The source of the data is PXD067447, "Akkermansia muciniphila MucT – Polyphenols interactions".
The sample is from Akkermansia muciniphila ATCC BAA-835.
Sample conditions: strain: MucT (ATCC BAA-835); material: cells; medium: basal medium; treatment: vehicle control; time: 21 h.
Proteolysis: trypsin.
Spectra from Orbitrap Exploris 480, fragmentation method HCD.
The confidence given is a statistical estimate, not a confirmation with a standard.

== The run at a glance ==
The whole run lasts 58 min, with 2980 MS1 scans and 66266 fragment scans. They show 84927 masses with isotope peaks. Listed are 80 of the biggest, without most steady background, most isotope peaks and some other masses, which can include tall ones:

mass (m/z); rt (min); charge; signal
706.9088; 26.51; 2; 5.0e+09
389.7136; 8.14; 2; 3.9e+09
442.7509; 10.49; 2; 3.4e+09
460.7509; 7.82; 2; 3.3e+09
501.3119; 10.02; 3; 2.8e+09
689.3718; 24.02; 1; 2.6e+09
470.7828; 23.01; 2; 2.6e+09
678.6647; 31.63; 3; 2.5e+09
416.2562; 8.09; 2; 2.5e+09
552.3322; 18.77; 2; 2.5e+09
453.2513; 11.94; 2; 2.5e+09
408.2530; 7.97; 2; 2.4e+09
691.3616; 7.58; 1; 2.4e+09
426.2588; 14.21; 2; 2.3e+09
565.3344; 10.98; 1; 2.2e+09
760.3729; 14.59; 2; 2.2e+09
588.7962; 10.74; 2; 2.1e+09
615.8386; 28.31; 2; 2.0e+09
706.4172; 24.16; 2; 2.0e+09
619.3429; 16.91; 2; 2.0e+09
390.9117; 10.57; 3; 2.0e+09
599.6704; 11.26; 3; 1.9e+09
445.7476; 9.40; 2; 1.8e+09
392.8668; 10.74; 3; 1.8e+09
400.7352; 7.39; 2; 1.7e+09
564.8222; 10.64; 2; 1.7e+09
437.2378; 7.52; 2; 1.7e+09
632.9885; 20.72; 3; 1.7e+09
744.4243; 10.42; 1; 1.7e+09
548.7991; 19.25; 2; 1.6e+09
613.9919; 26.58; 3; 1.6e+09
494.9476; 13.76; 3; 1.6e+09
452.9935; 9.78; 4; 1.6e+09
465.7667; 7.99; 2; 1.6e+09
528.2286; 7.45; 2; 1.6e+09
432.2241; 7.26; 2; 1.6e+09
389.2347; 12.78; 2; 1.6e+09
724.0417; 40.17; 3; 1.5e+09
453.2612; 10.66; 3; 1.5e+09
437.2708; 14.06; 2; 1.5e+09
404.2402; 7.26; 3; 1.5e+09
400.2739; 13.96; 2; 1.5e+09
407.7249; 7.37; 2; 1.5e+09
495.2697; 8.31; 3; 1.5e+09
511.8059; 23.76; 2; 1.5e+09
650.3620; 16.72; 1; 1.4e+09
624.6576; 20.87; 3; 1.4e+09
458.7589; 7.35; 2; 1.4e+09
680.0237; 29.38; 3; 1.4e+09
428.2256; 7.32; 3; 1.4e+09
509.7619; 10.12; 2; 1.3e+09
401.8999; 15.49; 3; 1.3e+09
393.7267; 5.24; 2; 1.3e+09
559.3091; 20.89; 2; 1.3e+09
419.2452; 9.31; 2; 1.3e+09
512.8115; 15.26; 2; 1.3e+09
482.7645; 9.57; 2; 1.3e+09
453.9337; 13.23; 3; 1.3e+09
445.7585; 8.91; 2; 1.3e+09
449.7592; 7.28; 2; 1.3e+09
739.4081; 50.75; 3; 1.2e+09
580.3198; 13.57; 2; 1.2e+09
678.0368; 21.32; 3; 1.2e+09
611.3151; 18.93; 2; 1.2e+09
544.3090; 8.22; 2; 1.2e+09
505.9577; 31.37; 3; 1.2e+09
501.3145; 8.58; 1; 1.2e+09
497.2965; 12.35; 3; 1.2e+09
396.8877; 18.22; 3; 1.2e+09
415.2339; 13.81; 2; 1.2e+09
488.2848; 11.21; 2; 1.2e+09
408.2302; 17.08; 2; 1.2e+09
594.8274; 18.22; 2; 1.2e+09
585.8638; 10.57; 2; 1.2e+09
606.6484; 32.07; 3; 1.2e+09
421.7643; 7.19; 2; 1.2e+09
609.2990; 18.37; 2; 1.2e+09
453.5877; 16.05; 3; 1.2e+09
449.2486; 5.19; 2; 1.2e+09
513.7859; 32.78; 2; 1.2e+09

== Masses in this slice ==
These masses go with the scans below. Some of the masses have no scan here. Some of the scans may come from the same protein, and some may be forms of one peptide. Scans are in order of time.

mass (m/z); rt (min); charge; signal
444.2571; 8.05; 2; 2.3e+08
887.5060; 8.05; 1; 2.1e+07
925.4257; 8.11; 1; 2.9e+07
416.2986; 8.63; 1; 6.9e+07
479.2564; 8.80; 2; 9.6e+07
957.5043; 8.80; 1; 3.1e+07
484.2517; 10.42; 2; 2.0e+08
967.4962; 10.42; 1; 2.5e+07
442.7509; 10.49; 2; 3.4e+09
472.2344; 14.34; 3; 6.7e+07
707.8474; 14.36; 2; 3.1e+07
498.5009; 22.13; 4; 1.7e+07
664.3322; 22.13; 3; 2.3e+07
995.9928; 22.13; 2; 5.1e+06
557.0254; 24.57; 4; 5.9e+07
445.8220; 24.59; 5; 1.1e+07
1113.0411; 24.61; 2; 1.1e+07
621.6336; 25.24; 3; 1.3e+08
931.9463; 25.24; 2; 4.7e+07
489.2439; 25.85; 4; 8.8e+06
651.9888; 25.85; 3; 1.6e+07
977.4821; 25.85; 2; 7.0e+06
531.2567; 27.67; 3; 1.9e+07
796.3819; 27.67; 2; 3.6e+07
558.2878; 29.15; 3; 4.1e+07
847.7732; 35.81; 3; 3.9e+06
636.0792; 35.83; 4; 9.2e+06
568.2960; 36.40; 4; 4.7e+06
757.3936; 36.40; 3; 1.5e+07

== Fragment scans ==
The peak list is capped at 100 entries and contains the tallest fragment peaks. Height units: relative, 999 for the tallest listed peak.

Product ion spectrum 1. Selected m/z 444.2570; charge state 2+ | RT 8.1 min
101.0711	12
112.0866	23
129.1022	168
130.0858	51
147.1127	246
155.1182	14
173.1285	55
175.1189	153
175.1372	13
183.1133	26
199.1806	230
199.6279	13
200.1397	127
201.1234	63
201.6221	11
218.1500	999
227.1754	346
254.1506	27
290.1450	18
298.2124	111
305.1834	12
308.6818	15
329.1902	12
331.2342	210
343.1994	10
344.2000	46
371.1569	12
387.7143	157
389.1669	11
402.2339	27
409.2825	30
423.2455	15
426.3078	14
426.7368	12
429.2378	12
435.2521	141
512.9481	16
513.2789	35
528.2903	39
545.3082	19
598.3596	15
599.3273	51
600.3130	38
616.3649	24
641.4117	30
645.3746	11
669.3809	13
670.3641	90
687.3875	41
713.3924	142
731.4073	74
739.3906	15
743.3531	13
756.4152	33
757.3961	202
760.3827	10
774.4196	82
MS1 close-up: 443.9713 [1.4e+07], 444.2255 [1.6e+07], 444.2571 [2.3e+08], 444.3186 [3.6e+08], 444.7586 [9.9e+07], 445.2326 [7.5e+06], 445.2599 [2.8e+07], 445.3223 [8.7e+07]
Assignment: ISAAVRDR - almost certain, 99%
Protein: Large ribosomal subunit protein bL20 (rplT, B2ULJ1)
Peak labels: immonium R-NH3 at 112.0866 | a2 at 173.1285 | y1 at 175.1189 | b2-H2O at 183.1133 | b2 at 201.1234 | b3-H2O at 254.1506 | y2 at 290.1450 | y5(2+) at 308.6818 | b4 at 343.1994 | y6(2+) at 344.2000 | y7(2+) at 387.7143 | p-H2O(2+) at 435.2521 | y4-NH3 at 528.2903 | y4 at 545.3082 | b6 at 598.3596 | y5-NH3 at 599.3273 | y6-H2O at 669.3809 | y6-NH3 at 670.3641 | y6 at 687.3875 | b7 at 713.3924 | y7-H2O at 756.4152 | y7-NH3 at 757.3961 | y7 at 774.4196

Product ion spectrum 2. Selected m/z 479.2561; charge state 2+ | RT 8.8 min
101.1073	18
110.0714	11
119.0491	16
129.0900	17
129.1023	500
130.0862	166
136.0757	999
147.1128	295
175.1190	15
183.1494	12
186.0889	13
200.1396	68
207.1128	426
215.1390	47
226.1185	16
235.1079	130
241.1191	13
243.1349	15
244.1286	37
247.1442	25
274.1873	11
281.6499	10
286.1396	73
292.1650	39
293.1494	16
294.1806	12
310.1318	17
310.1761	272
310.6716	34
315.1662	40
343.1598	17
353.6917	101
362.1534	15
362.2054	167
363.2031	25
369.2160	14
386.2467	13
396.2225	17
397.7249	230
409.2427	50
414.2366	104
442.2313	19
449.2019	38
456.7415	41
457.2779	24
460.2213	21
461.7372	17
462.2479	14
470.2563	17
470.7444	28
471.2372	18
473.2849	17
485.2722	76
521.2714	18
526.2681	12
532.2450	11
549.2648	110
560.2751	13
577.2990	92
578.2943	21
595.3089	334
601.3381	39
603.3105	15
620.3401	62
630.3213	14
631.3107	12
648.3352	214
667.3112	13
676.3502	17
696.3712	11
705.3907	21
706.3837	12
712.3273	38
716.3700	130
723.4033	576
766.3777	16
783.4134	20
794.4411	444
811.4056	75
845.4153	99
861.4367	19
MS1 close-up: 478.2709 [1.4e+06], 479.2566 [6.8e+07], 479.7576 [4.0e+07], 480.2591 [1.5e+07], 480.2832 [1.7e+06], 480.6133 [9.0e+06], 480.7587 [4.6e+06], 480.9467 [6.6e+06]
Assignment: YAKDAVYK - almost certain, 99%
Protein: Large ribosomal subunit protein bL20 (rplT, B2ULJ1)
Peak labels: immonium K at 101.1073 | y1-H2O at 129.1023 | y1-NH3 at 130.0862 | immonium Y at 136.0757 | y1 at 147.1128 | internal-AK at 200.1396 | a2 at 207.1128 | b2 at 235.1079 | internal-KD at 244.1286 | internal-DAV at 286.1396 | y2-H2O at 292.1650 | y2-NH3 at 293.1494 | y2 at 310.1761 | internal-AKD at 315.1662 | y6-NH3(2+) at 353.6917 | y6(2+) at 362.2054 | b3 at 363.2031 | y7(2+) at 397.7249 | y3 at 409.2427 | internal-KDAV at 414.2366 | internal-DAVY at 449.2019 | b4-H2O at 460.2213 | p-NH3(2+) at 470.7444 | a5 at 521.2714 | b5-NH3 at 532.2450 | b5 at 549.2648 | y5-H2O at 577.2990 | y5 at 595.3089 | a6 at 620.3401 | b6-H2O at 630.3213 | b6-NH3 at 631.3107 | b6 at 648.3352 | y6-H2O at 705.3907 | y6-NH3 at 706.3837 | y6 at 723.4033 | y7 at 794.4411 | b7 at 811.4056

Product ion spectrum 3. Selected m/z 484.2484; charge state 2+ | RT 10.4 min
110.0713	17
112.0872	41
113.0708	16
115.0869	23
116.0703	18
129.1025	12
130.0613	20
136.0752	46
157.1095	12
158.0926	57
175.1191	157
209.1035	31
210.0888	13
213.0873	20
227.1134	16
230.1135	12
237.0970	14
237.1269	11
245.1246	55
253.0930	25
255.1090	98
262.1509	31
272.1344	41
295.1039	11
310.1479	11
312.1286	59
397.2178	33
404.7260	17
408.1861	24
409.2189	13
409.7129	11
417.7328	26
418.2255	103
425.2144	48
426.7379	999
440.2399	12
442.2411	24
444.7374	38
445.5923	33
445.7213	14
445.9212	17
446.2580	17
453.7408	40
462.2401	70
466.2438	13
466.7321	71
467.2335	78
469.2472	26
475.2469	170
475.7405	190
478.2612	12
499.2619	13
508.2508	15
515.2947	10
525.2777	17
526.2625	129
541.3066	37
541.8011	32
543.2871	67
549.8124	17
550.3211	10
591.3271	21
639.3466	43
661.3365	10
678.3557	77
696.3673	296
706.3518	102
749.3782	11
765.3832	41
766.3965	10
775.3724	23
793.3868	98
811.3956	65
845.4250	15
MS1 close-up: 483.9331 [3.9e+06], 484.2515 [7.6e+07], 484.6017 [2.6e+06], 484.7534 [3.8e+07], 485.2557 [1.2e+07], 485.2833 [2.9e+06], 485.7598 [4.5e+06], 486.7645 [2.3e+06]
Assignment: DRGLTYSR - highly likely, 90%
Protein: Large ribosomal subunit protein bL20 (rplT, B2ULJ1)
Peak labels: immonium R-NH3 at 112.0872 | immonium Y at 136.0752 | y1-H2O at 157.1095 | y1-NH3 at 158.0926 | y1 at 175.1191 | y2-NH3 at 245.1246 | b2-NH3 at 255.1090 | y2 at 262.1509 | b2 at 272.1344 | b3-NH3 at 312.1286 | y3-NH3 at 408.1861 | y7-H2O(2+) at 417.7328 | y7-NH3(2+) at 418.2255 | y3 at 425.2144 | y7(2+) at 426.7379 | b4 at 442.2411 | p-H2O(2+) at 475.2469 | p-NH3(2+) at 475.7405 | y4-H2O at 508.2508 | a5 at 515.2947 | b5-H2O at 525.2777 | y4 at 526.2625 | b5 at 543.2871 | y5 at 639.3466 | y6-H2O at 678.3557 | y6 at 696.3673 | b6 at 706.3518 | b7-H2O at 775.3724 | b7 at 793.3868

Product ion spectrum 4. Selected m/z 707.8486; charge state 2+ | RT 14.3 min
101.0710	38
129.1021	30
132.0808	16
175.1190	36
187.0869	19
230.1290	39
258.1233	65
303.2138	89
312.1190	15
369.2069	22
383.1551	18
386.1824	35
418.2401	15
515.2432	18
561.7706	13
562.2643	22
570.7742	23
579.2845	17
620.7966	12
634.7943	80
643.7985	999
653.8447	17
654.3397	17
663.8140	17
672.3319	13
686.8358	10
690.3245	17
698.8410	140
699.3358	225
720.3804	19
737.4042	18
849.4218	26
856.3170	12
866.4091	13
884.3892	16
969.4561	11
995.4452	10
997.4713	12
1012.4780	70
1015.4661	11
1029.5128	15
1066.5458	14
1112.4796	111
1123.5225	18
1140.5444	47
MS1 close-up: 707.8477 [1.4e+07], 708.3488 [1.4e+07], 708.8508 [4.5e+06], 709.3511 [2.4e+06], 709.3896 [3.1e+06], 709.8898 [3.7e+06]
Assignment: AWQYEYRDRK - almost certain, 99%
Protein: Large ribosomal subunit protein bL20 (rplT, B2ULJ1)
Peak labels: immonium Q at 101.0710 | y1-H2O at 129.1021 | a2 at 230.1290 | b2 at 258.1233 | y2 at 303.2138 | y5(2+) at 369.2069 | b3 at 386.1824 | y3 at 418.2401 | y8-NH3(2+) at 570.7742 | y8(2+) at 579.2845 | b9(2+) at 634.7943 | y9-NH3(2+) at 663.8140 | y9(2+) at 672.3319 | p-H2O(2+) at 698.8410 | p-NH3(2+) at 699.3358 | y5-NH3 at 720.3804 | y5 at 737.4042 | y6-NH3 at 849.4218 | y7-NH3 at 1012.4780 | y7 at 1029.5128 | b8 at 1112.4796 | y8-NH3 at 1140.5444

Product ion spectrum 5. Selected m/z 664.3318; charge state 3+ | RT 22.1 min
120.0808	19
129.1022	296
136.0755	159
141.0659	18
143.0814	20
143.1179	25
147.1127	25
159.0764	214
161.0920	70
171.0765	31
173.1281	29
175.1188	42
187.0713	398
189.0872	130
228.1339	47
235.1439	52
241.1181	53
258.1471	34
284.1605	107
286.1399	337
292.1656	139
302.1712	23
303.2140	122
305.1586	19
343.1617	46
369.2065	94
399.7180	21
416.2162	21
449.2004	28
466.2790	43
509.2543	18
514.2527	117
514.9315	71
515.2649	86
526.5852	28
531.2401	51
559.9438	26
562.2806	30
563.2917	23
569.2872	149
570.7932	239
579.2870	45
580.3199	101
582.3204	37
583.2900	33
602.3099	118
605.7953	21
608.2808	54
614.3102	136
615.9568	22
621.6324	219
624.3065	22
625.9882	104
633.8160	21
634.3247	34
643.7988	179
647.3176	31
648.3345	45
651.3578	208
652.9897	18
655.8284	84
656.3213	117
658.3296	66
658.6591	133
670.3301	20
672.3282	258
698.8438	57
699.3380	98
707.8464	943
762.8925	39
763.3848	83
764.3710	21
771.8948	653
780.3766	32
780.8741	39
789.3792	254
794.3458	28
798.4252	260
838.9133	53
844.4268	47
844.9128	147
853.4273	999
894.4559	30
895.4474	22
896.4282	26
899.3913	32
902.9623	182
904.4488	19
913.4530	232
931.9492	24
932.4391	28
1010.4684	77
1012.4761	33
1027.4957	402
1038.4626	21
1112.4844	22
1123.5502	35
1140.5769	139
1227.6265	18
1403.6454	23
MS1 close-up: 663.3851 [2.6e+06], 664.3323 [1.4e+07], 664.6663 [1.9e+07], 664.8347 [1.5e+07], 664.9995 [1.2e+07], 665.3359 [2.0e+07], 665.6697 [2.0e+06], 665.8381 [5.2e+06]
Compared with scan 4, this peptide measures about 576.29 Da heavier. Recurring here: scan 4's y2, y5(2+), y8(2+) and y9(2+).
Assignment: DAVYKAWQYEYRDRK - almost certain, 99%
Protein: Large ribosomal subunit protein bL20 (rplT, B2ULJ1)
Peak labels: y1-H2O at 129.1022 | immonium Y at 136.0755 | y1 at 147.1127 | a2 at 159.0764 | b2 at 187.0713 | a3 at 258.1471 | b3 at 286.1399 | internal-YK at 292.1656 | y2 at 303.2140 | y5(2+) at 369.2065 | b4 at 449.2004 | y7(2+) at 515.2649 | y12(3+) at 569.2872 | y8(2+) at 579.2870 | y13(3+) at 602.3099 | y14(3+) at 625.9882 | b6 at 648.3345 | p-H2O(3+) at 658.3296 | p-NH3(3+) at 658.6591 | y9(2+) at 672.3282 | y10-H2O(2+) at 698.8438 | y10-NH3(2+) at 699.3380 | y10(2+) at 707.8464 | y11-H2O(2+) at 762.8925 | y11-NH3(2+) at 763.3848 | y11(2+) at 771.8948 | y12-H2O(2+) at 844.4268 | y12-NH3(2+) at 844.9128 | y12(2+) at 853.4273 | y13(2+) at 902.9623 | y7-NH3 at 1012.4761
Probably mixed in: TSLNDFANYRK (2+), giving b2 at 189.0872 | b3 at 302.1712 | b4 at 416.2162 | y3 at 466.2790 | b5 at 531.2401 | y4 at 580.3199 | y5 at 651.3578 | y6 at 798.4252 | y7 at 913.4530 | y8 at 1027.4957 | y9 at 1140.5769

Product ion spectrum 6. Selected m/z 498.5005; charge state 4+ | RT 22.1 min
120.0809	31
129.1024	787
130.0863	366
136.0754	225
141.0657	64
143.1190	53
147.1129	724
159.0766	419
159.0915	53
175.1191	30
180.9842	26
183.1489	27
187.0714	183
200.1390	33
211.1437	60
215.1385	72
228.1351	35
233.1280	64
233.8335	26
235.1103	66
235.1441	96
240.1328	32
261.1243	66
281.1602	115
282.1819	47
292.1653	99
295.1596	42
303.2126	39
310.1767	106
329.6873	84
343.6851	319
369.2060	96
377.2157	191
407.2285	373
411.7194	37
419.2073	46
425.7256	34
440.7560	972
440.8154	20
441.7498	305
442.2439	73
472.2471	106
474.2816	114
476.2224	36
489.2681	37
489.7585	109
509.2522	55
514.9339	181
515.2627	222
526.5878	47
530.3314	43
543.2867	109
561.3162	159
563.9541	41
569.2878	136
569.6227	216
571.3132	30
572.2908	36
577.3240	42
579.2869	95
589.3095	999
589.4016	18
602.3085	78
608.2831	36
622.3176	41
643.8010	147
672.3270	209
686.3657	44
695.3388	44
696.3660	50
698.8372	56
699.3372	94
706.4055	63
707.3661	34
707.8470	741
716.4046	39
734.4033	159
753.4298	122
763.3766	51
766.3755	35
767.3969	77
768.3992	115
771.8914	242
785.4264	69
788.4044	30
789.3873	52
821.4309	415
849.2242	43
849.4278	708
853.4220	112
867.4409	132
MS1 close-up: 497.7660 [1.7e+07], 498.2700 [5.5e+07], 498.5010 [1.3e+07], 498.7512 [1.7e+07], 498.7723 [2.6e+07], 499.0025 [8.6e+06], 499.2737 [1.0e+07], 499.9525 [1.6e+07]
Same neutral mass as scan 5, at another charge and at about the same time. Recurring here: scan 5's y7(2+), y8(2+), y9(2+), y10(2+), y11(2+), y12(2+), y12(3+) and y13(3+).
Assignment: DAVYKAWQYEYRDRK - almost certain, 99%
Protein: Large ribosomal subunit protein bL20 (rplT, B2ULJ1)
Peak labels: y1-H2O at 129.1024 | y1-NH3 at 130.0863 | immonium Y at 136.0754 | y1 at 147.1129 | a2 at 159.0766 | immonium W at 159.0915 | b2 at 187.0714 | y2 at 303.2126 | y5(2+) at 369.2060 | y11(3+) at 514.9339 | y7(2+) at 515.2627 | y12(3+) at 569.2878 | y12(3+) 13C at 569.6227 | y8(2+) at 579.2869 | y13(3+) at 602.3085 | y9(2+) at 672.3270 | y10-H2O(2+) at 698.8372 | y10-NH3(2+) at 699.3372 | y10(2+) at 707.8470 | y11-NH3(2+) at 763.3766 | y11(2+) at 771.8914 | y6-NH3 at 849.4278 | y12(2+) at 853.4220

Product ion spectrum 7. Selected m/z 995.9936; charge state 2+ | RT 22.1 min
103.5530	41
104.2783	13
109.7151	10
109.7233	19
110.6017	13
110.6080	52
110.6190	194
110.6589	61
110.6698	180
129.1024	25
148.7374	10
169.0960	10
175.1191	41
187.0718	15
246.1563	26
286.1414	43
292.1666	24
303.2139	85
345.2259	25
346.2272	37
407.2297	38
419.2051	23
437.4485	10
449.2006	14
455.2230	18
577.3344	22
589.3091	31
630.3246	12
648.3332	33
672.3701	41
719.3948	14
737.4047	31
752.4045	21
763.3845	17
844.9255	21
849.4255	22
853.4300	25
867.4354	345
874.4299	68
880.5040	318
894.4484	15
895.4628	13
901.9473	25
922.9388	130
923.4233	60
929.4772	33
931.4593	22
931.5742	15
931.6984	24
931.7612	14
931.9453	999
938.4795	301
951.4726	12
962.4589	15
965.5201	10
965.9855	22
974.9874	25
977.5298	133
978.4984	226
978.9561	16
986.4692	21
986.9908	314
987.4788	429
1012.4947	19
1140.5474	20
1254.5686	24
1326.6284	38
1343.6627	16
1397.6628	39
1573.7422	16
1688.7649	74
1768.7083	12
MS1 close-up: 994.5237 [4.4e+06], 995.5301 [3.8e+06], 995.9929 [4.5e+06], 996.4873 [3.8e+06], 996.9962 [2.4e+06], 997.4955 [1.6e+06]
Same neutral mass as scan 6, at another charge and at about the same time. Shared peaks include that scan's b2, y2 and y12(2+).
Assignment: DAVYKAWQYEYRDRK - almost certain, 99%
Protein: Large ribosomal subunit protein bL20 (rplT, B2ULJ1)
Peak labels: y1-H2O at 129.1024 | b2 at 187.0718 | b3 at 286.1414 | y2 at 303.2139 | b4 at 449.2006 | b6-H2O at 630.3246 | b6 at 648.3332 | y5-H2O at 719.3948 | y5 at 737.4047 | y11-NH3(2+) at 763.3845 | y12-NH3(2+) at 844.9255 | y6-NH3 at 849.4255 | y12(2+) at 853.4300 | y13-NH3(2+) at 894.4484 | b14(2+) at 922.9388 | y14-H2O(2+) at 929.4772 | y14(2+) at 938.4795 | b8 at 962.4589 | p-H2O(2+) at 986.9908 | p-NH3(2+) at 987.4788 | y7-NH3 at 1012.4947 | y8-NH3 at 1140.5474 | b10 at 1254.5686 | y9-NH3 at 1326.6284 | y9 at 1343.6627 | y10-NH3 at 1397.6628 | b12 at 1573.7422 | b13 at 1688.7649

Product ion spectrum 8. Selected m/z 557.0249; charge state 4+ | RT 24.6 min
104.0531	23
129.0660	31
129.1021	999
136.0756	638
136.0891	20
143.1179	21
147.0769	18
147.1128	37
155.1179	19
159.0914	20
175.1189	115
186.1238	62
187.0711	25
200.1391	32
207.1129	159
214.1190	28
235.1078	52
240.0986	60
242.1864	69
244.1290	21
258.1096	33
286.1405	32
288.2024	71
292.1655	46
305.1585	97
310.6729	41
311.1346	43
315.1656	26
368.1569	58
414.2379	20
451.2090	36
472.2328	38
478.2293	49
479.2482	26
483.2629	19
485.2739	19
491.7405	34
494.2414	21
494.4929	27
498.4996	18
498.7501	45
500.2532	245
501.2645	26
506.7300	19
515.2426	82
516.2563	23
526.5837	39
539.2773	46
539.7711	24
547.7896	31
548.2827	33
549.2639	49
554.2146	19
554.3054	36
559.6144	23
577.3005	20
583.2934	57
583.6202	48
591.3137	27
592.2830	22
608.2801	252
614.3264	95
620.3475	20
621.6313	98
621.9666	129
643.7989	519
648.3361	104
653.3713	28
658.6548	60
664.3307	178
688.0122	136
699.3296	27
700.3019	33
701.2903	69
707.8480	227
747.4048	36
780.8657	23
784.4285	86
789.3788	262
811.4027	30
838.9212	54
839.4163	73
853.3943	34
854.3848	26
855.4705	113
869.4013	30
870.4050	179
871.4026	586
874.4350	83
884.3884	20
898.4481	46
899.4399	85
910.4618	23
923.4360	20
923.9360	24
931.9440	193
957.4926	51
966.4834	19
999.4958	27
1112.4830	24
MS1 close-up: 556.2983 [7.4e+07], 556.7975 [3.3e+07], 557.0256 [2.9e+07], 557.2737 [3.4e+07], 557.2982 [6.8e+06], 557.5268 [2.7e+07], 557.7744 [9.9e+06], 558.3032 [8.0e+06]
Against scan 2, this peptide measures about 1267.57 Da heavier. Shared peaks include scan 2's b2, b5, b6 and b7.
Assignment: YAKDAVYKAWQYEYRDR - almost certain, 99%
Protein: Large ribosomal subunit protein bL20 (rplT, B2ULJ1)
Peak labels: immonium Y at 136.0756 | immonium W at 159.0914 | y1 at 175.1189 | internal-DA at 187.0711 | internal-AK at 200.1391 | a2 at 207.1129 | b2 at 235.1078 | internal-KD at 244.1290 | internal-DAV at 286.1405 | internal-YK at 292.1655 | y4(2+) at 305.1585 | internal-AKD at 315.1656 | internal-KDAV at 414.2379 | y6(2+) at 451.2090 | y10(3+) at 472.2328 | b4 at 478.2293 | y15(4+) at 498.4996 | y7-NH3(2+) at 506.7300 | y7(2+) at 515.2426 | y16(4+) at 516.2563 | y11(3+) at 526.5837 | b5 at 549.2639 | y12(3+) at 559.6144 | y13(3+) at 583.2934 | y4-NH3 at 592.2830 | y8(2+) at 608.2801 | y14(3+) at 621.6313 | y14(3+) 13C at 621.9666 | y9(2+) at 643.7989 | b6 at 648.3361 | y15(3+) at 664.3307 | y16(3+) at 688.0122 | y10-NH3(2+) at 699.3296 | y10(2+) at 707.8480 | y11-NH3(2+) at 780.8657 | y11(2+) at 789.3788 | b7 at 811.4027 | y12(2+) at 838.9212 | y12(2+) 13C at 839.4163 | y13(2+) at 874.4350 | y6-NH3 at 884.3884 | y14-NH3(2+) at 923.4360 | y14-NH3(2+) 13C at 923.9360 | y14(2+) at 931.9440

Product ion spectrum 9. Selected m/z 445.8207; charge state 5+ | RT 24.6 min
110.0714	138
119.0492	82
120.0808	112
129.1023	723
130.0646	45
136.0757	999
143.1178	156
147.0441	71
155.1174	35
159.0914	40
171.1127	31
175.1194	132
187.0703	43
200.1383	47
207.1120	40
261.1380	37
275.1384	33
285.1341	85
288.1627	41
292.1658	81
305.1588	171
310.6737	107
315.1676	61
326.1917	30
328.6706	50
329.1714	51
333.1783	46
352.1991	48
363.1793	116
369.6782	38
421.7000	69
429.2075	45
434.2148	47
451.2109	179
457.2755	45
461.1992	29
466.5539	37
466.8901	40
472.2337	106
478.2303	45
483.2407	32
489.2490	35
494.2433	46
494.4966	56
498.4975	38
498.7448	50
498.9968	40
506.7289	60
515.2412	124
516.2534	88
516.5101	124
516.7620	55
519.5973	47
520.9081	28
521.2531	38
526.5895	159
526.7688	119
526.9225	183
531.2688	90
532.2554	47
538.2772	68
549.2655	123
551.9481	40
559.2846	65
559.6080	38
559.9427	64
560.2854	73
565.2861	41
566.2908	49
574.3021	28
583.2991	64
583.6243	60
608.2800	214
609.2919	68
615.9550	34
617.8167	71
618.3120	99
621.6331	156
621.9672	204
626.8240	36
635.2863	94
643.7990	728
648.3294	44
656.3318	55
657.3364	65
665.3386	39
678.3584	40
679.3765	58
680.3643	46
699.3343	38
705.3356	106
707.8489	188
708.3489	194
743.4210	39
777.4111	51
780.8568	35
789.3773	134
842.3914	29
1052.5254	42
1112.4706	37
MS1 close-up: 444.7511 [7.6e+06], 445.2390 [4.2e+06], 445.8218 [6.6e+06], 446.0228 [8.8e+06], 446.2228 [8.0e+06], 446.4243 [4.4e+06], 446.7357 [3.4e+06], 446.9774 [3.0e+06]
The same neutral mass as scan 8, in a different charge state and at about the same time. The peaks in common include that scan's y9(2+), y10(2+), y10(3+), y11(2+), y11(3+), y12(3+), y13(3+) and y14(3+).
Assignment: YAKDAVYKAWQYEYRDR - almost certain, 99%
Protein: Large ribosomal subunit protein bL20 (rplT, B2ULJ1)
Peak labels: immonium Y at 136.0757 | immonium W at 159.0914 | y1 at 175.1194 | internal-DA at 187.0703 | internal-AK at 200.1383 | a2 at 207.1120 | b5(2+) at 275.1384 | internal-YK at 292.1658 | y4(2+) at 305.1588 | internal-AKD at 315.1676 | y5(2+) at 369.6782 | y6(2+) at 451.2109 | b4-NH3 at 461.1992 | y10(3+) at 472.2337 | b4 at 478.2303 | y7-NH3(2+) at 506.7289 | y7(2+) at 515.2412 | y11(3+) at 526.5895 | y11(3+) 13C at 526.9225 | b5 at 549.2655 | y12(3+) at 559.6080 | y12(3+) 13C at 559.9427 | y13(3+) at 583.2991 | y8(2+) at 608.2800 | y14(3+) at 621.6331 | y14(3+) 13C at 621.9672 | y9-NH3(2+) at 635.2863 | y9(2+) at 643.7990 | b6 at 648.3294 | y10-NH3(2+) at 699.3343 | y10(2+) at 707.8489 | y10(2+) 13C at 708.3489 | y11-NH3(2+) at 780.8568 | y11(2+) at 789.3773
Probably mixed in: AVFHYIPLHSSPAGMR (4+), giving b2 at 171.1127 | y3 at 363.1793 | y4 at 434.2148 | y5 at 531.2688 | y7 at 705.3356 | y8 at 842.3914 | y10 at 1052.5254

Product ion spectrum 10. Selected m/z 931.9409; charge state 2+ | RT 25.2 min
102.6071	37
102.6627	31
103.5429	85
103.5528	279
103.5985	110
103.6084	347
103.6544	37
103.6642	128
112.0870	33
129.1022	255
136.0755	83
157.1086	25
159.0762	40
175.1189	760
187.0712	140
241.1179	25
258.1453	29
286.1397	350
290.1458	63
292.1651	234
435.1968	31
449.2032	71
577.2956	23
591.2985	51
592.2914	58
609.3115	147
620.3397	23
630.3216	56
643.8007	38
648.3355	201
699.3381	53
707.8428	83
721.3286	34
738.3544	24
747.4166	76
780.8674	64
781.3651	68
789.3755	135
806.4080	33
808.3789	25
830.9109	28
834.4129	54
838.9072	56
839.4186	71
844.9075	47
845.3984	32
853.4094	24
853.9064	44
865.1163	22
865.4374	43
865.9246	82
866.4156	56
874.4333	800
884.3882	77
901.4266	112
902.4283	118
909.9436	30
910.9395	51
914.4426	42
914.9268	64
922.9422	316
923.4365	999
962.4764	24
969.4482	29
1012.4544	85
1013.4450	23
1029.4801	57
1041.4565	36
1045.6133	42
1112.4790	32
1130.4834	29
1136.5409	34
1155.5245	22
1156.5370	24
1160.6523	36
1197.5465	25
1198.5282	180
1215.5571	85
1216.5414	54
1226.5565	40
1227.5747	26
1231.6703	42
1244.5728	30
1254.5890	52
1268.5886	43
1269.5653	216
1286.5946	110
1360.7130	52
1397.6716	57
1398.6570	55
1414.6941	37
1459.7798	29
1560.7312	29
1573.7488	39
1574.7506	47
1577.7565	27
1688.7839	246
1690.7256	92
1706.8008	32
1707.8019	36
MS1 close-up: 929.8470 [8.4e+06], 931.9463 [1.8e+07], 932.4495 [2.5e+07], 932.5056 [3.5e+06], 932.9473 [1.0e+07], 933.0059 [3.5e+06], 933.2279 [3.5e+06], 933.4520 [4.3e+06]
Compared with scan 7, the neutral mass is about 128.11 Da lighter. Shared peaks include scan 7's b2, b3, b4, b6, b8, b10, b12 and b13. Moved by the same mass, divided by the ion's charge: that scan's y5 to 609.3115 (y4 here), y9 to 1215.5571 (y8 here), y12(2+) to 789.3755 (y11(2+) here), y14(2+) to 874.4333 (y13(2+) here).
Assignment: DAVYKAWQYEYRDR - highly likely, 90%
Protein: Large ribosomal subunit protein bL20 (rplT, B2ULJ1)
Peak labels: immonium R-NH3 at 112.0870 | immonium Y at 136.0755 | y1-H2O at 157.1086 | a2 at 159.0762 | y1 at 175.1189 | b2 at 187.0712 | a3 at 258.1453 | b3 at 286.1397 | y2 at 290.1458 | internal-YK at 292.1651 | internal-YRD at 435.1968 | b4 at 449.2032 | b5 at 577.2956 | y4-H2O at 591.2985 | y4-NH3 at 592.2914 | y4 at 609.3115 | a6 at 620.3397 | b6-H2O at 630.3216 | y9(2+) at 643.8007 | b6 at 648.3355 | y10-NH3(2+) at 699.3381 | y10(2+) at 707.8428 | y5-NH3 at 721.3286 | y5 at 738.3544 | y11-NH3(2+) at 780.8674 | y11-NH3(2+) 13C at 781.3651 | y11(2+) at 789.3755 | b7 at 834.4129 | y12(2+) at 838.9072 | y13-H2O(2+) at 865.4374 | y13-NH3(2+) at 865.9246 | y13(2+) at 874.4333 | y6-NH3 at 884.3882 | y6 at 901.4266 | y6 13C at 902.4283 | p-H2O(2+) at 922.9422 | p-NH3(2+) at 923.4365 | b8 at 962.4764 | y7-NH3 at 1012.4544 | y7 at 1029.4801 | y8-H2O at 1197.5465 | y8-NH3 at 1198.5282 | y8 at 1215.5571 | b10 at 1254.5890 | y9-H2O at 1268.5886 | y9-NH3 at 1269.5653 | y9 at 1286.5946 | y10-NH3 at 1397.6716 | y10 at 1414.6941 | y11-NH3 at 1560.7312 | b12 at 1573.7488 | b12 13C at 1574.7506 | y11 at 1577.7565 | b13 at 1688.7839

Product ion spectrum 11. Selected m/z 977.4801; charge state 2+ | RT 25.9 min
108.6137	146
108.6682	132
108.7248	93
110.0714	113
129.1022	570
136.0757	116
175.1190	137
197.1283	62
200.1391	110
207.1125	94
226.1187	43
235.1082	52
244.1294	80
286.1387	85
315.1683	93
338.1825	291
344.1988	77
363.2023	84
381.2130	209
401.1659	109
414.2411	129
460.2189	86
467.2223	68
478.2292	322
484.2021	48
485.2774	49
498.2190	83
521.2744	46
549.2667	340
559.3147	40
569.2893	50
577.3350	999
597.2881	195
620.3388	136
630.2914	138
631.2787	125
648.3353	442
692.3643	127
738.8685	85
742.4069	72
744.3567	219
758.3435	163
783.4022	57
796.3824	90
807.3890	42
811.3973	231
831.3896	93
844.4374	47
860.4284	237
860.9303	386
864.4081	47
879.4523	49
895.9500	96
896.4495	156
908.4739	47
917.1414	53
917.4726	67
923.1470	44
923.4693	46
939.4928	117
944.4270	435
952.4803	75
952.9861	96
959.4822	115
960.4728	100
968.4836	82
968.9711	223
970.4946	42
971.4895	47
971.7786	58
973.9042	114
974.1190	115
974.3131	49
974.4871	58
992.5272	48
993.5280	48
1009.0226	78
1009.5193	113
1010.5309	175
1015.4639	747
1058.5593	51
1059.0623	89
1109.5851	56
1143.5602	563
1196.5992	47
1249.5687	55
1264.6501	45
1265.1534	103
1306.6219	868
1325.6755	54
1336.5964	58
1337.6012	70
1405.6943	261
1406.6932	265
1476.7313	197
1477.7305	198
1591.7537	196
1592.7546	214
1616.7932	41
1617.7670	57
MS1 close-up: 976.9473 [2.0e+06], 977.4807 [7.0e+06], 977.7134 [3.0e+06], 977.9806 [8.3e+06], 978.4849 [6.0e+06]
Compared with scan 9, this peptide measures about 271.12 Da lighter. Shared peaks include scan 9's b4, b5, b6 and y1.
Assignment: YAKDAVYKAWQYEYR - almost certain, 99%
Protein: Large ribosomal subunit protein bL20 (rplT, B2ULJ1)
Peak labels: immonium Y at 136.0757 | y1 at 175.1190 | internal-AK at 200.1391 | a2 at 207.1125 | b2 at 235.1082 | internal-KD at 244.1294 | internal-DAV at 286.1387 | internal-AKD at 315.1683 | y2 at 338.1825 | b3 at 363.2023 | b4-H2O at 460.2189 | y3 at 467.2223 | b4 at 478.2292 | a5 at 521.2744 | b5 at 549.2667 | a6 at 620.3388 | y4 at 630.2914 | b6 at 648.3353 | y11(2+) at 738.8685 | y5 at 758.3435 | a7 at 783.4022 | y12(2+) at 796.3824 | b7 at 811.3973 | y13(2+) at 860.4284 | y13(2+) 13C at 860.9303 | y14(2+) at 895.9500 | y14(2+) 13C at 896.4495 | b8 at 939.4928 | y6 at 944.4270 | p-NH3(2+) at 968.9711 | b9-H2O at 992.5272 | b9-H2O 13C at 993.5280 | b9 at 1010.5309 | y7 at 1015.4639 | y8 at 1143.5602 | b10 at 1196.5992 | y9 at 1306.6219 | y10 at 1405.6943 | y10 13C at 1406.6932 | y11 at 1476.7313 | y11 13C at 1477.7305 | y12 at 1591.7537 | y12 13C at 1592.7546

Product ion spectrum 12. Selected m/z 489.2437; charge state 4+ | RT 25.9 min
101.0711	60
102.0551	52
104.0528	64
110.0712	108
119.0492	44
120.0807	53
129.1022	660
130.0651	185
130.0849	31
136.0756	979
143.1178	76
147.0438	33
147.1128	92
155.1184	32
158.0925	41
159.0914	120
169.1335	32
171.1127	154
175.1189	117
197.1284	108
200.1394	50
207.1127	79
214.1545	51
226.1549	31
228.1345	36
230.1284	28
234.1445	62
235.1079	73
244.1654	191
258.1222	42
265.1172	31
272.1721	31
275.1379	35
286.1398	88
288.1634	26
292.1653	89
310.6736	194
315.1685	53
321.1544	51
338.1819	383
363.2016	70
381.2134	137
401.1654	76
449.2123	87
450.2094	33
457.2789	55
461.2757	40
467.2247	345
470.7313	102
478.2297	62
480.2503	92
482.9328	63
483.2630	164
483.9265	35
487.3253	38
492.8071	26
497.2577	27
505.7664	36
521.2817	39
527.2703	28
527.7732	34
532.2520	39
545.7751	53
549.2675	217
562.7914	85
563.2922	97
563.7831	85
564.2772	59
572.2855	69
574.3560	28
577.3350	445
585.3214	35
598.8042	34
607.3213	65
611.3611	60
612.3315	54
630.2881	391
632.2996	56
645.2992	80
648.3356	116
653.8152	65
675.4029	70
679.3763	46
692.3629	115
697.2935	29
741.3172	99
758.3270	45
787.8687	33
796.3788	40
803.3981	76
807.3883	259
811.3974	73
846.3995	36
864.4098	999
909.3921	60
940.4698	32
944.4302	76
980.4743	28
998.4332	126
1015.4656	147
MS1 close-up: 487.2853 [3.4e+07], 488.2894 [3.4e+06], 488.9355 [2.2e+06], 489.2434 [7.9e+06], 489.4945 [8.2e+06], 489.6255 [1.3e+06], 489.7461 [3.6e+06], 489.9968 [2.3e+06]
Same neutral mass as scan 11, at another charge and at about the same time. The peaks in common include that scan's b7, y1, y2, y3, y4, y6, y7 and y12(2+).
Assignment: YAKDAVYKAWQYEYR - almost certain, 99%
Protein: Large ribosomal subunit protein bL20 (rplT, B2ULJ1)
Peak labels: immonium Q at 101.0711 | immonium E at 102.0551 | immonium Y at 136.0756 | y1-NH3 at 158.0925 | immonium W at 159.0914 | y1 at 175.1189 | a2 at 207.1127 | b2 at 235.1079 | b5(2+) at 275.1379 | internal-DAV at 286.1398 | internal-AKD at 315.1685 | y2-NH3 at 321.1544 | y2 at 338.1819 | b3 at 363.2016 | y3-H2O at 449.2123 | y3 at 467.2247 | b4 at 478.2297 | b9-NH3(2+) at 497.2577 | b9(2+) at 505.7664 | b5 at 549.2675 | y8(2+) at 572.2855 | b10(2+) at 598.8042 | y4 at 630.2881 | y9-NH3(2+) at 645.2992 | b6 at 648.3356 | y9(2+) at 653.8152 | y5-NH3 at 741.3172 | y12-NH3(2+) at 787.8687 | y12(2+) at 796.3788 | b7 at 811.3974 | y6 at 944.4302 | y7-NH3 at 998.4332 | y7 at 1015.4656

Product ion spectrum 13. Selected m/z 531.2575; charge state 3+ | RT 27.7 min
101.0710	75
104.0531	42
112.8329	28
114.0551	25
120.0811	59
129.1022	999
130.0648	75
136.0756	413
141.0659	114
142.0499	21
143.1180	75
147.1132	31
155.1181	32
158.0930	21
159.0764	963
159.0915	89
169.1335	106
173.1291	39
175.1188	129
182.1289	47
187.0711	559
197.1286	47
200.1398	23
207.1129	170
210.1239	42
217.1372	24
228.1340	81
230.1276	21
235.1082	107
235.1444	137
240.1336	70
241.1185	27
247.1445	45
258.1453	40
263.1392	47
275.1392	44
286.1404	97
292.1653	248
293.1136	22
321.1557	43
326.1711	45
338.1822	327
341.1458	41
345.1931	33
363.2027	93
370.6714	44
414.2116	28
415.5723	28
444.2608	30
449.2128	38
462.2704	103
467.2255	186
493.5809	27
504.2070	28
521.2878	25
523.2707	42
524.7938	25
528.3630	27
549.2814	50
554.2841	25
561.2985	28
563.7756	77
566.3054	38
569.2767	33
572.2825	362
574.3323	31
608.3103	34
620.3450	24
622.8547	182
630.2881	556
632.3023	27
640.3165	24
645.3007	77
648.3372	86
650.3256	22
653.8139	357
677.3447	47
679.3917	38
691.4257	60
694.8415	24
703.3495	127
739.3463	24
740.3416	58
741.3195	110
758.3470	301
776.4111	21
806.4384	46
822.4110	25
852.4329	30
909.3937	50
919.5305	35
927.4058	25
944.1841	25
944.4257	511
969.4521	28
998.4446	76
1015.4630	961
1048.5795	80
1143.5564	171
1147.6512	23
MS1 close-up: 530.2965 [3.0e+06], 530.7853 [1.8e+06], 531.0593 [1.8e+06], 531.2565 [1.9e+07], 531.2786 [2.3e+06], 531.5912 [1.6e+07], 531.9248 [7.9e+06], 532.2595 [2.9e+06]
Against scan 10, the neutral mass is about 271.12 Da lighter. The peaks in common include that scan's b2, b3, b6 and y1. Moved by the same mass: that scan's y5 to 467.2255 (y3 here), y7 to 758.3470 (y5 here), y8 to 944.4257 (y6 here), y9 to 1015.4630 (y7 here), y10 to 1143.5564 (y8 here).
Assignment: DAVYKAWQYEYR - almost certain, 99%
Protein: Large ribosomal subunit protein bL20 (rplT, B2ULJ1)
Peak labels: immonium Q at 101.0710 | immonium Y at 136.0756 | y1-NH3 at 158.0930 | a2 at 159.0764 | immonium W at 159.0915 | y1 at 175.1188 | b2 at 187.0711 | internal-KA at 200.1398 | internal-VY-CO at 235.1444 | a3 at 258.1453 | internal-VY at 263.1392 | b3 at 286.1404 | internal-YK at 292.1653 | internal-YE at 293.1136 | y2-NH3 at 321.1557 | y2 at 338.1822 | internal-YKA at 363.2027 | y5-H2O(2+) at 370.6714 | y3-H2O at 449.2128 | internal-AVYK at 462.2704 | y3 at 467.2255 | internal-YKAW at 549.2814 | y8(2+) at 572.2825 | y4 at 630.2881 | y9-NH3(2+) at 645.3007 | b6 at 648.3372 | y9(2+) at 653.8139 | y10-NH3(2+) at 694.8415 | y10(2+) at 703.3495 | y5-H2O at 740.3416 | y5-NH3 at 741.3195 | y5 at 758.3470 | y6-NH3 at 927.4058 | y6 at 944.4257 | y7-NH3 at 998.4446 | y7 at 1015.4630 | y8 at 1143.5564

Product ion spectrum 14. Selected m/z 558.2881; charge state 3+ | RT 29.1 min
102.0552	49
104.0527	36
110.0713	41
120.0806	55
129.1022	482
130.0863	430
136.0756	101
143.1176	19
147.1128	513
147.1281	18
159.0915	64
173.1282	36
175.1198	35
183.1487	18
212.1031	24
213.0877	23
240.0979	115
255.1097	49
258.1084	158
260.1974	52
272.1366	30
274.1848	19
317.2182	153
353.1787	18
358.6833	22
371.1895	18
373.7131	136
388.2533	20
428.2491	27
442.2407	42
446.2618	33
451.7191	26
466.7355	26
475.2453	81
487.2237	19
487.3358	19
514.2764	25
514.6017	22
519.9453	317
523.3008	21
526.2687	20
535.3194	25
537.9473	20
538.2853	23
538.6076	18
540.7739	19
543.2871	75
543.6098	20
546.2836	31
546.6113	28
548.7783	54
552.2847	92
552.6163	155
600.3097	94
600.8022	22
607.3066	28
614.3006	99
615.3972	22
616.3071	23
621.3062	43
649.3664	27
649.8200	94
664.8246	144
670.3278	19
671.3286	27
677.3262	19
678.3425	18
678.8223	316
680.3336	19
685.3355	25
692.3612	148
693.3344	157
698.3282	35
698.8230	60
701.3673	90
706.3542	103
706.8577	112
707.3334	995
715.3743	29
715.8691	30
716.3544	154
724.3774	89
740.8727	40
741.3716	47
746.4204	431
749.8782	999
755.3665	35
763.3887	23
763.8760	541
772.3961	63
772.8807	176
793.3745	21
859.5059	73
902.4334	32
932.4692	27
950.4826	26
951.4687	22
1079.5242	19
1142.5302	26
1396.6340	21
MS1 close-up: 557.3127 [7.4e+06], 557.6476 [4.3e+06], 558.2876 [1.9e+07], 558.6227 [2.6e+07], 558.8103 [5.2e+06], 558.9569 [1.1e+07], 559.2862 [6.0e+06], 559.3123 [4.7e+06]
Relative to scan 3, the neutral mass is about 705.36 Da heavier. Shared peaks include scan 3's b2, b4, b5, b6 and b7.
Assignment: DRGLTYSRFMEGLK - almost certain, 99%
Protein: Large ribosomal subunit protein bL20 (rplT, B2ULJ1)
Peak labels: immonium E at 102.0552 | immonium M at 104.0527 | immonium F at 120.0806 | y1-H2O at 129.1022 | y1-NH3 at 130.0863 | immonium Y at 136.0756 | y1 at 147.1128 | b2-NH3 at 255.1097 | y2 at 260.1974 | b2 at 272.1366 | y3 at 317.2182 | y4-H2O at 428.2491 | b4 at 442.2407 | y4 at 446.2618 | b8-NH3(2+) at 466.7355 | b8(2+) at 475.2453 | y13(3+) at 519.9453 | b5-NH3 at 526.2687 | b5 at 543.2871 | b9(2+) at 548.7783 | p-H2O(3+) at 552.2847 | p-NH3(3+) at 552.6163 | y10-H2O(2+) at 607.3066 | b10(2+) at 614.3006 | y10(2+) at 616.3071 | b11(2+) at 678.8223 | y12-H2O(2+) at 692.3612 | b12-H2O(2+) at 698.3282 | b12-NH3(2+) at 698.8230 | y12(2+) at 701.3673 | b6 at 706.3542 | b12(2+) at 707.3334 | y6 at 724.3774 | b13-NH3(2+) at 755.3665 | b13(2+) at 763.8760 | b7 at 793.3745 | b8-NH3 at 932.4692 | y8-NH3 at 950.4826 | b9-NH3 at 1079.5242 | b12-NH3 at 1396.6340

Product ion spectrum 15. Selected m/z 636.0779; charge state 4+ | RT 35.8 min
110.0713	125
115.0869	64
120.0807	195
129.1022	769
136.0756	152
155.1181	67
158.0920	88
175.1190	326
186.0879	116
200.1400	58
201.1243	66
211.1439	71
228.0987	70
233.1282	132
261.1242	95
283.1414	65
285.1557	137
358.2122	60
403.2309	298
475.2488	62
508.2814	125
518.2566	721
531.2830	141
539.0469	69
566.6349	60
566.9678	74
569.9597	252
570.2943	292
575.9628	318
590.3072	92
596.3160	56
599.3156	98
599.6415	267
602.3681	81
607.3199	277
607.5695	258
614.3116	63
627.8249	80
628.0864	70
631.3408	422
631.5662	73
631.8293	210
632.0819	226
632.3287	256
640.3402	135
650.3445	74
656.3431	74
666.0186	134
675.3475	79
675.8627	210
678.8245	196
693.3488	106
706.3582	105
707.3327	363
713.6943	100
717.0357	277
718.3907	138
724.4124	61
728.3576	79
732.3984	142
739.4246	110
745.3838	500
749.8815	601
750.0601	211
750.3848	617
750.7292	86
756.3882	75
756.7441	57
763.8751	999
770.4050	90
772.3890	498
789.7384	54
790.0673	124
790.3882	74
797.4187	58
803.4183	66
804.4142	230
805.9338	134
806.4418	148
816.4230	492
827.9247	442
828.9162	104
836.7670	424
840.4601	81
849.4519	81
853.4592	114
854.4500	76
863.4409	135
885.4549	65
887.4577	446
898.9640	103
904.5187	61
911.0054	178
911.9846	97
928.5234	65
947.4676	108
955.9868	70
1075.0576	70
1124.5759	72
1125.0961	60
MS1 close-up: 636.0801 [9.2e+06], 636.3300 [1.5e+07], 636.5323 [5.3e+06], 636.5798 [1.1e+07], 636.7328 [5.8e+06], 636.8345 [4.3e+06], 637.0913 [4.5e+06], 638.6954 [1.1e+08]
Relative to scan 14, this peptide measures about 868.44 Da heavier. The peaks in common include scan 14's b6, b8(2+), b11(2+), b12(2+) and b13(2+).
Assignment: DRGLTYSRFMEGLKAANIDLDR - almost certain, 99%
Protein: Large ribosomal subunit protein bL20 (rplT, B2ULJ1)
Peak labels: immonium F at 120.0807 | immonium Y at 136.0756 | y1-NH3 at 158.0920 | y1 at 175.1190 | internal-AN at 186.0879 | internal-KA at 200.1400 | y3 at 403.2309 | b8(2+) at 475.2488 | y9(2+) at 508.2814 | y4 at 518.2566 | b15(3+) at 575.9628 | b16(3+) at 599.6415 | y21(4+) at 607.3199 | y21(4+) 13C at 607.5695 | y5 at 631.3408 | p-NH3(4+) at 631.8293 | p-NH3(4+) 13C at 632.0819 | p-NH3(4+) 13C2 at 632.3287 | b18(3+) at 675.3475 | b11(2+) at 678.8245 | b6 at 706.3582 | b12(2+) at 707.3327 | b19(3+) at 713.6943 | y6-NH3 at 728.3576 | y6 at 745.3838 | b13(2+) at 763.8751 | b21(3+) at 789.7384 | b21(3+) 13C at 790.0673 | y7 at 816.4230 | b14(2+) at 827.9247 | b15(2+) at 863.4409 | y8 at 887.4577 | b16(2+) at 898.9640 | b17-NH3(2+) at 947.4676 | b17(2+) at 955.9868

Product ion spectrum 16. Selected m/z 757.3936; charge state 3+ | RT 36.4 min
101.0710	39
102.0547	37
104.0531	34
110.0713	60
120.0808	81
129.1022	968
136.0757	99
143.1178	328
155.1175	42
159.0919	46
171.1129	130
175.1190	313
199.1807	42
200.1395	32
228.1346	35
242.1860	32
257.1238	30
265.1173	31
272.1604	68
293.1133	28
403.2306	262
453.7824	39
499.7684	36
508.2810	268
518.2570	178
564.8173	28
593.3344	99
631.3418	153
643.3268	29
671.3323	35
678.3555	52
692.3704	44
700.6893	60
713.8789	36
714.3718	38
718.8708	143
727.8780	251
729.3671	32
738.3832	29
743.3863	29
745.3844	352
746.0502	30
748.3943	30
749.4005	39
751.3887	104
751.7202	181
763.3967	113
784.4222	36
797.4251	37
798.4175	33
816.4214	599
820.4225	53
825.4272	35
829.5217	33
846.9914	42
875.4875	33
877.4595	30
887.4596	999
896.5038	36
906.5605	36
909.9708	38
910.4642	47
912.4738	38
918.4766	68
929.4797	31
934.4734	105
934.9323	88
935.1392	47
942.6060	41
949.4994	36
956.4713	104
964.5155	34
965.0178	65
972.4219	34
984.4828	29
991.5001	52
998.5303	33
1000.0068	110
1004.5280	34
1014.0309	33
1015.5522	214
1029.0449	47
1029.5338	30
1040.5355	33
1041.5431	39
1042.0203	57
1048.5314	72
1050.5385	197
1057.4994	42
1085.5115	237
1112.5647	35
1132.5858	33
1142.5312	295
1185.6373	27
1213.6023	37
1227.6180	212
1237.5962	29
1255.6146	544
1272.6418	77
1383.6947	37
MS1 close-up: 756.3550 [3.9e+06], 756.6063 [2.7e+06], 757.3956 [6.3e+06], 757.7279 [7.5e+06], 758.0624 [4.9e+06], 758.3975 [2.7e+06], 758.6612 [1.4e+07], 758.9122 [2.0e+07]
Against scan 15, the neutral mass is about 271.12 Da lighter. Recurring here: that scan's y1, y3, y4, y5, y6, y7, y8 and y9(2+). Shifted by that mass, divided by the ion's charge: scan 15's b15(2+) to 727.8780 (b13(2+) here), b16(2+) to 763.3967 (b14(2+) here), b17(2+) to 820.4225 (b15(2+) here).
Assignment: GLTYSRFMEGLKAANIDLDR - almost certain, 99%
Protein: Large ribosomal subunit protein bL20 (rplT, B2ULJ1)
Peak labels: immonium E at 102.0547 | immonium M at 104.0531 | immonium F at 120.0808 | immonium Y at 136.0757 | a2 at 143.1178 | b2 at 171.1129 | y1 at 175.1190 | internal-KA at 200.1395 | internal-NI at 228.1346 | internal-LK at 242.1860 | internal-AAN at 257.1238 | internal-TY at 265.1173 | b3 at 272.1604 | y3 at 403.2306 | y9-NH3(2+) at 499.7684 | y9(2+) at 508.2810 | y4 at 518.2570 | y10(2+) at 564.8173 | y11(2+) at 593.3344 | y5 at 631.3418 | b6 at 678.3555 | y18(3+) at 700.6893 | y13-H2O(2+) at 714.3718 | b13-H2O(2+) at 718.8708 | b13(2+) at 727.8780 | y19(3+) at 738.3832 | y6 at 745.3844 | p-H2O(3+) at 751.3887 | p-NH3(3+) at 751.7202 | b14(2+) at 763.3967 | y7-H2O at 798.4175 | y7 at 816.4214 | b15(2+) at 820.4225 | b7 at 825.4272 | y8 at 887.4596 | y16-NH3(2+) at 909.9708 | y16-NH3(2+) 13C at 910.4642 | y16(2+) at 918.4766 | b17(2+) at 934.4734 | b8 at 956.4713 | y17-NH3(2+) at 991.5001 | y9-NH3 at 998.5303 | y17(2+) at 1000.0068 | y9 at 1015.5522 | y18-NH3(2+) at 1042.0203 | b19(2+) at 1048.5314 | y18(2+) at 1050.5385 | b9 at 1085.5115 | b10 at 1142.5312 | a11 at 1227.6180 | b11-H2O at 1237.5962 | b11 at 1255.6146
Probably mixed in: KQLDDALQQVQETEAAIATAK (3+), giving b6 at 671.3323 | b7 at 784.4222 | y9 at 875.4875 | b8 at 912.4738 | y10 at 1004.5280 | b9 at 1040.5355 | y11 at 1132.5858

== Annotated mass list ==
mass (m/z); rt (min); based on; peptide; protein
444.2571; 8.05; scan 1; ISAAVRDR; rplT
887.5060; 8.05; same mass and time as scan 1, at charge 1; ISAAVRDR; rplT
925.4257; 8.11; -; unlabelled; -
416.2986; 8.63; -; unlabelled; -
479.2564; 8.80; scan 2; YAKDAVYK; rplT
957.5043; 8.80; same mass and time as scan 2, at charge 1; YAKDAVYK; rplT
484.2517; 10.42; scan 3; DRGLTYSR; rplT
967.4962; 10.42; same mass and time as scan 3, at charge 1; DRGLTYSR; rplT
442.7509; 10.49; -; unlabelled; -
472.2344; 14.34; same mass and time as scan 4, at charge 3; AWQYEYRDRK; rplT
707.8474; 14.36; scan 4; AWQYEYRDRK; rplT
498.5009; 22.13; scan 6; DAVYKAWQYEYRDRK; rplT
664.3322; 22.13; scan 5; DAVYKAWQYEYRDRK; rplT
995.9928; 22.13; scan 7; DAVYKAWQYEYRDRK; rplT
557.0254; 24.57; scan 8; YAKDAVYKAWQYEYRDR; rplT
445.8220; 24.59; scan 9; YAKDAVYKAWQYEYRDR; rplT
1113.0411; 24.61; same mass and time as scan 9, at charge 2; YAKDAVYKAWQYEYRDR; rplT
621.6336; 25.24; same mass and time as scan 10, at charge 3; DAVYKAWQYEYRDR; rplT
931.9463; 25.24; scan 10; DAVYKAWQYEYRDR; rplT
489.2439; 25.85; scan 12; YAKDAVYKAWQYEYR; rplT
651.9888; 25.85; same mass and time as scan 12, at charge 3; YAKDAVYKAWQYEYR; rplT
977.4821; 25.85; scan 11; YAKDAVYKAWQYEYR; rplT
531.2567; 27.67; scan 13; DAVYKAWQYEYR; rplT
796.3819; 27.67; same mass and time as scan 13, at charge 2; DAVYKAWQYEYR; rplT
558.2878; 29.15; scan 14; DRGLTYSRFMEGLK; rplT
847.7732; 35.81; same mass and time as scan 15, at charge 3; DRGLTYSRFMEGLKAANIDLDR; rplT
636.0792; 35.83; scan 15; DRGLTYSRFMEGLKAANIDLDR; rplT
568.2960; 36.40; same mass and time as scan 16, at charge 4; GLTYSRFMEGLKAANIDLDR; rplT
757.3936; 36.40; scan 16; GLTYSRFMEGLKAANIDLDR; rplT

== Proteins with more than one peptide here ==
- Scans 1, 2, 3, 4, 5, 6, 7, 8, 9, 10, 11, 12, 13, 14, 15 and 16: 12 peptides of Large ribosomal subunit protein bL20 (rplT, B2ULJ1). These scans cover residues 34-51 and 65-92 of its 127 residues.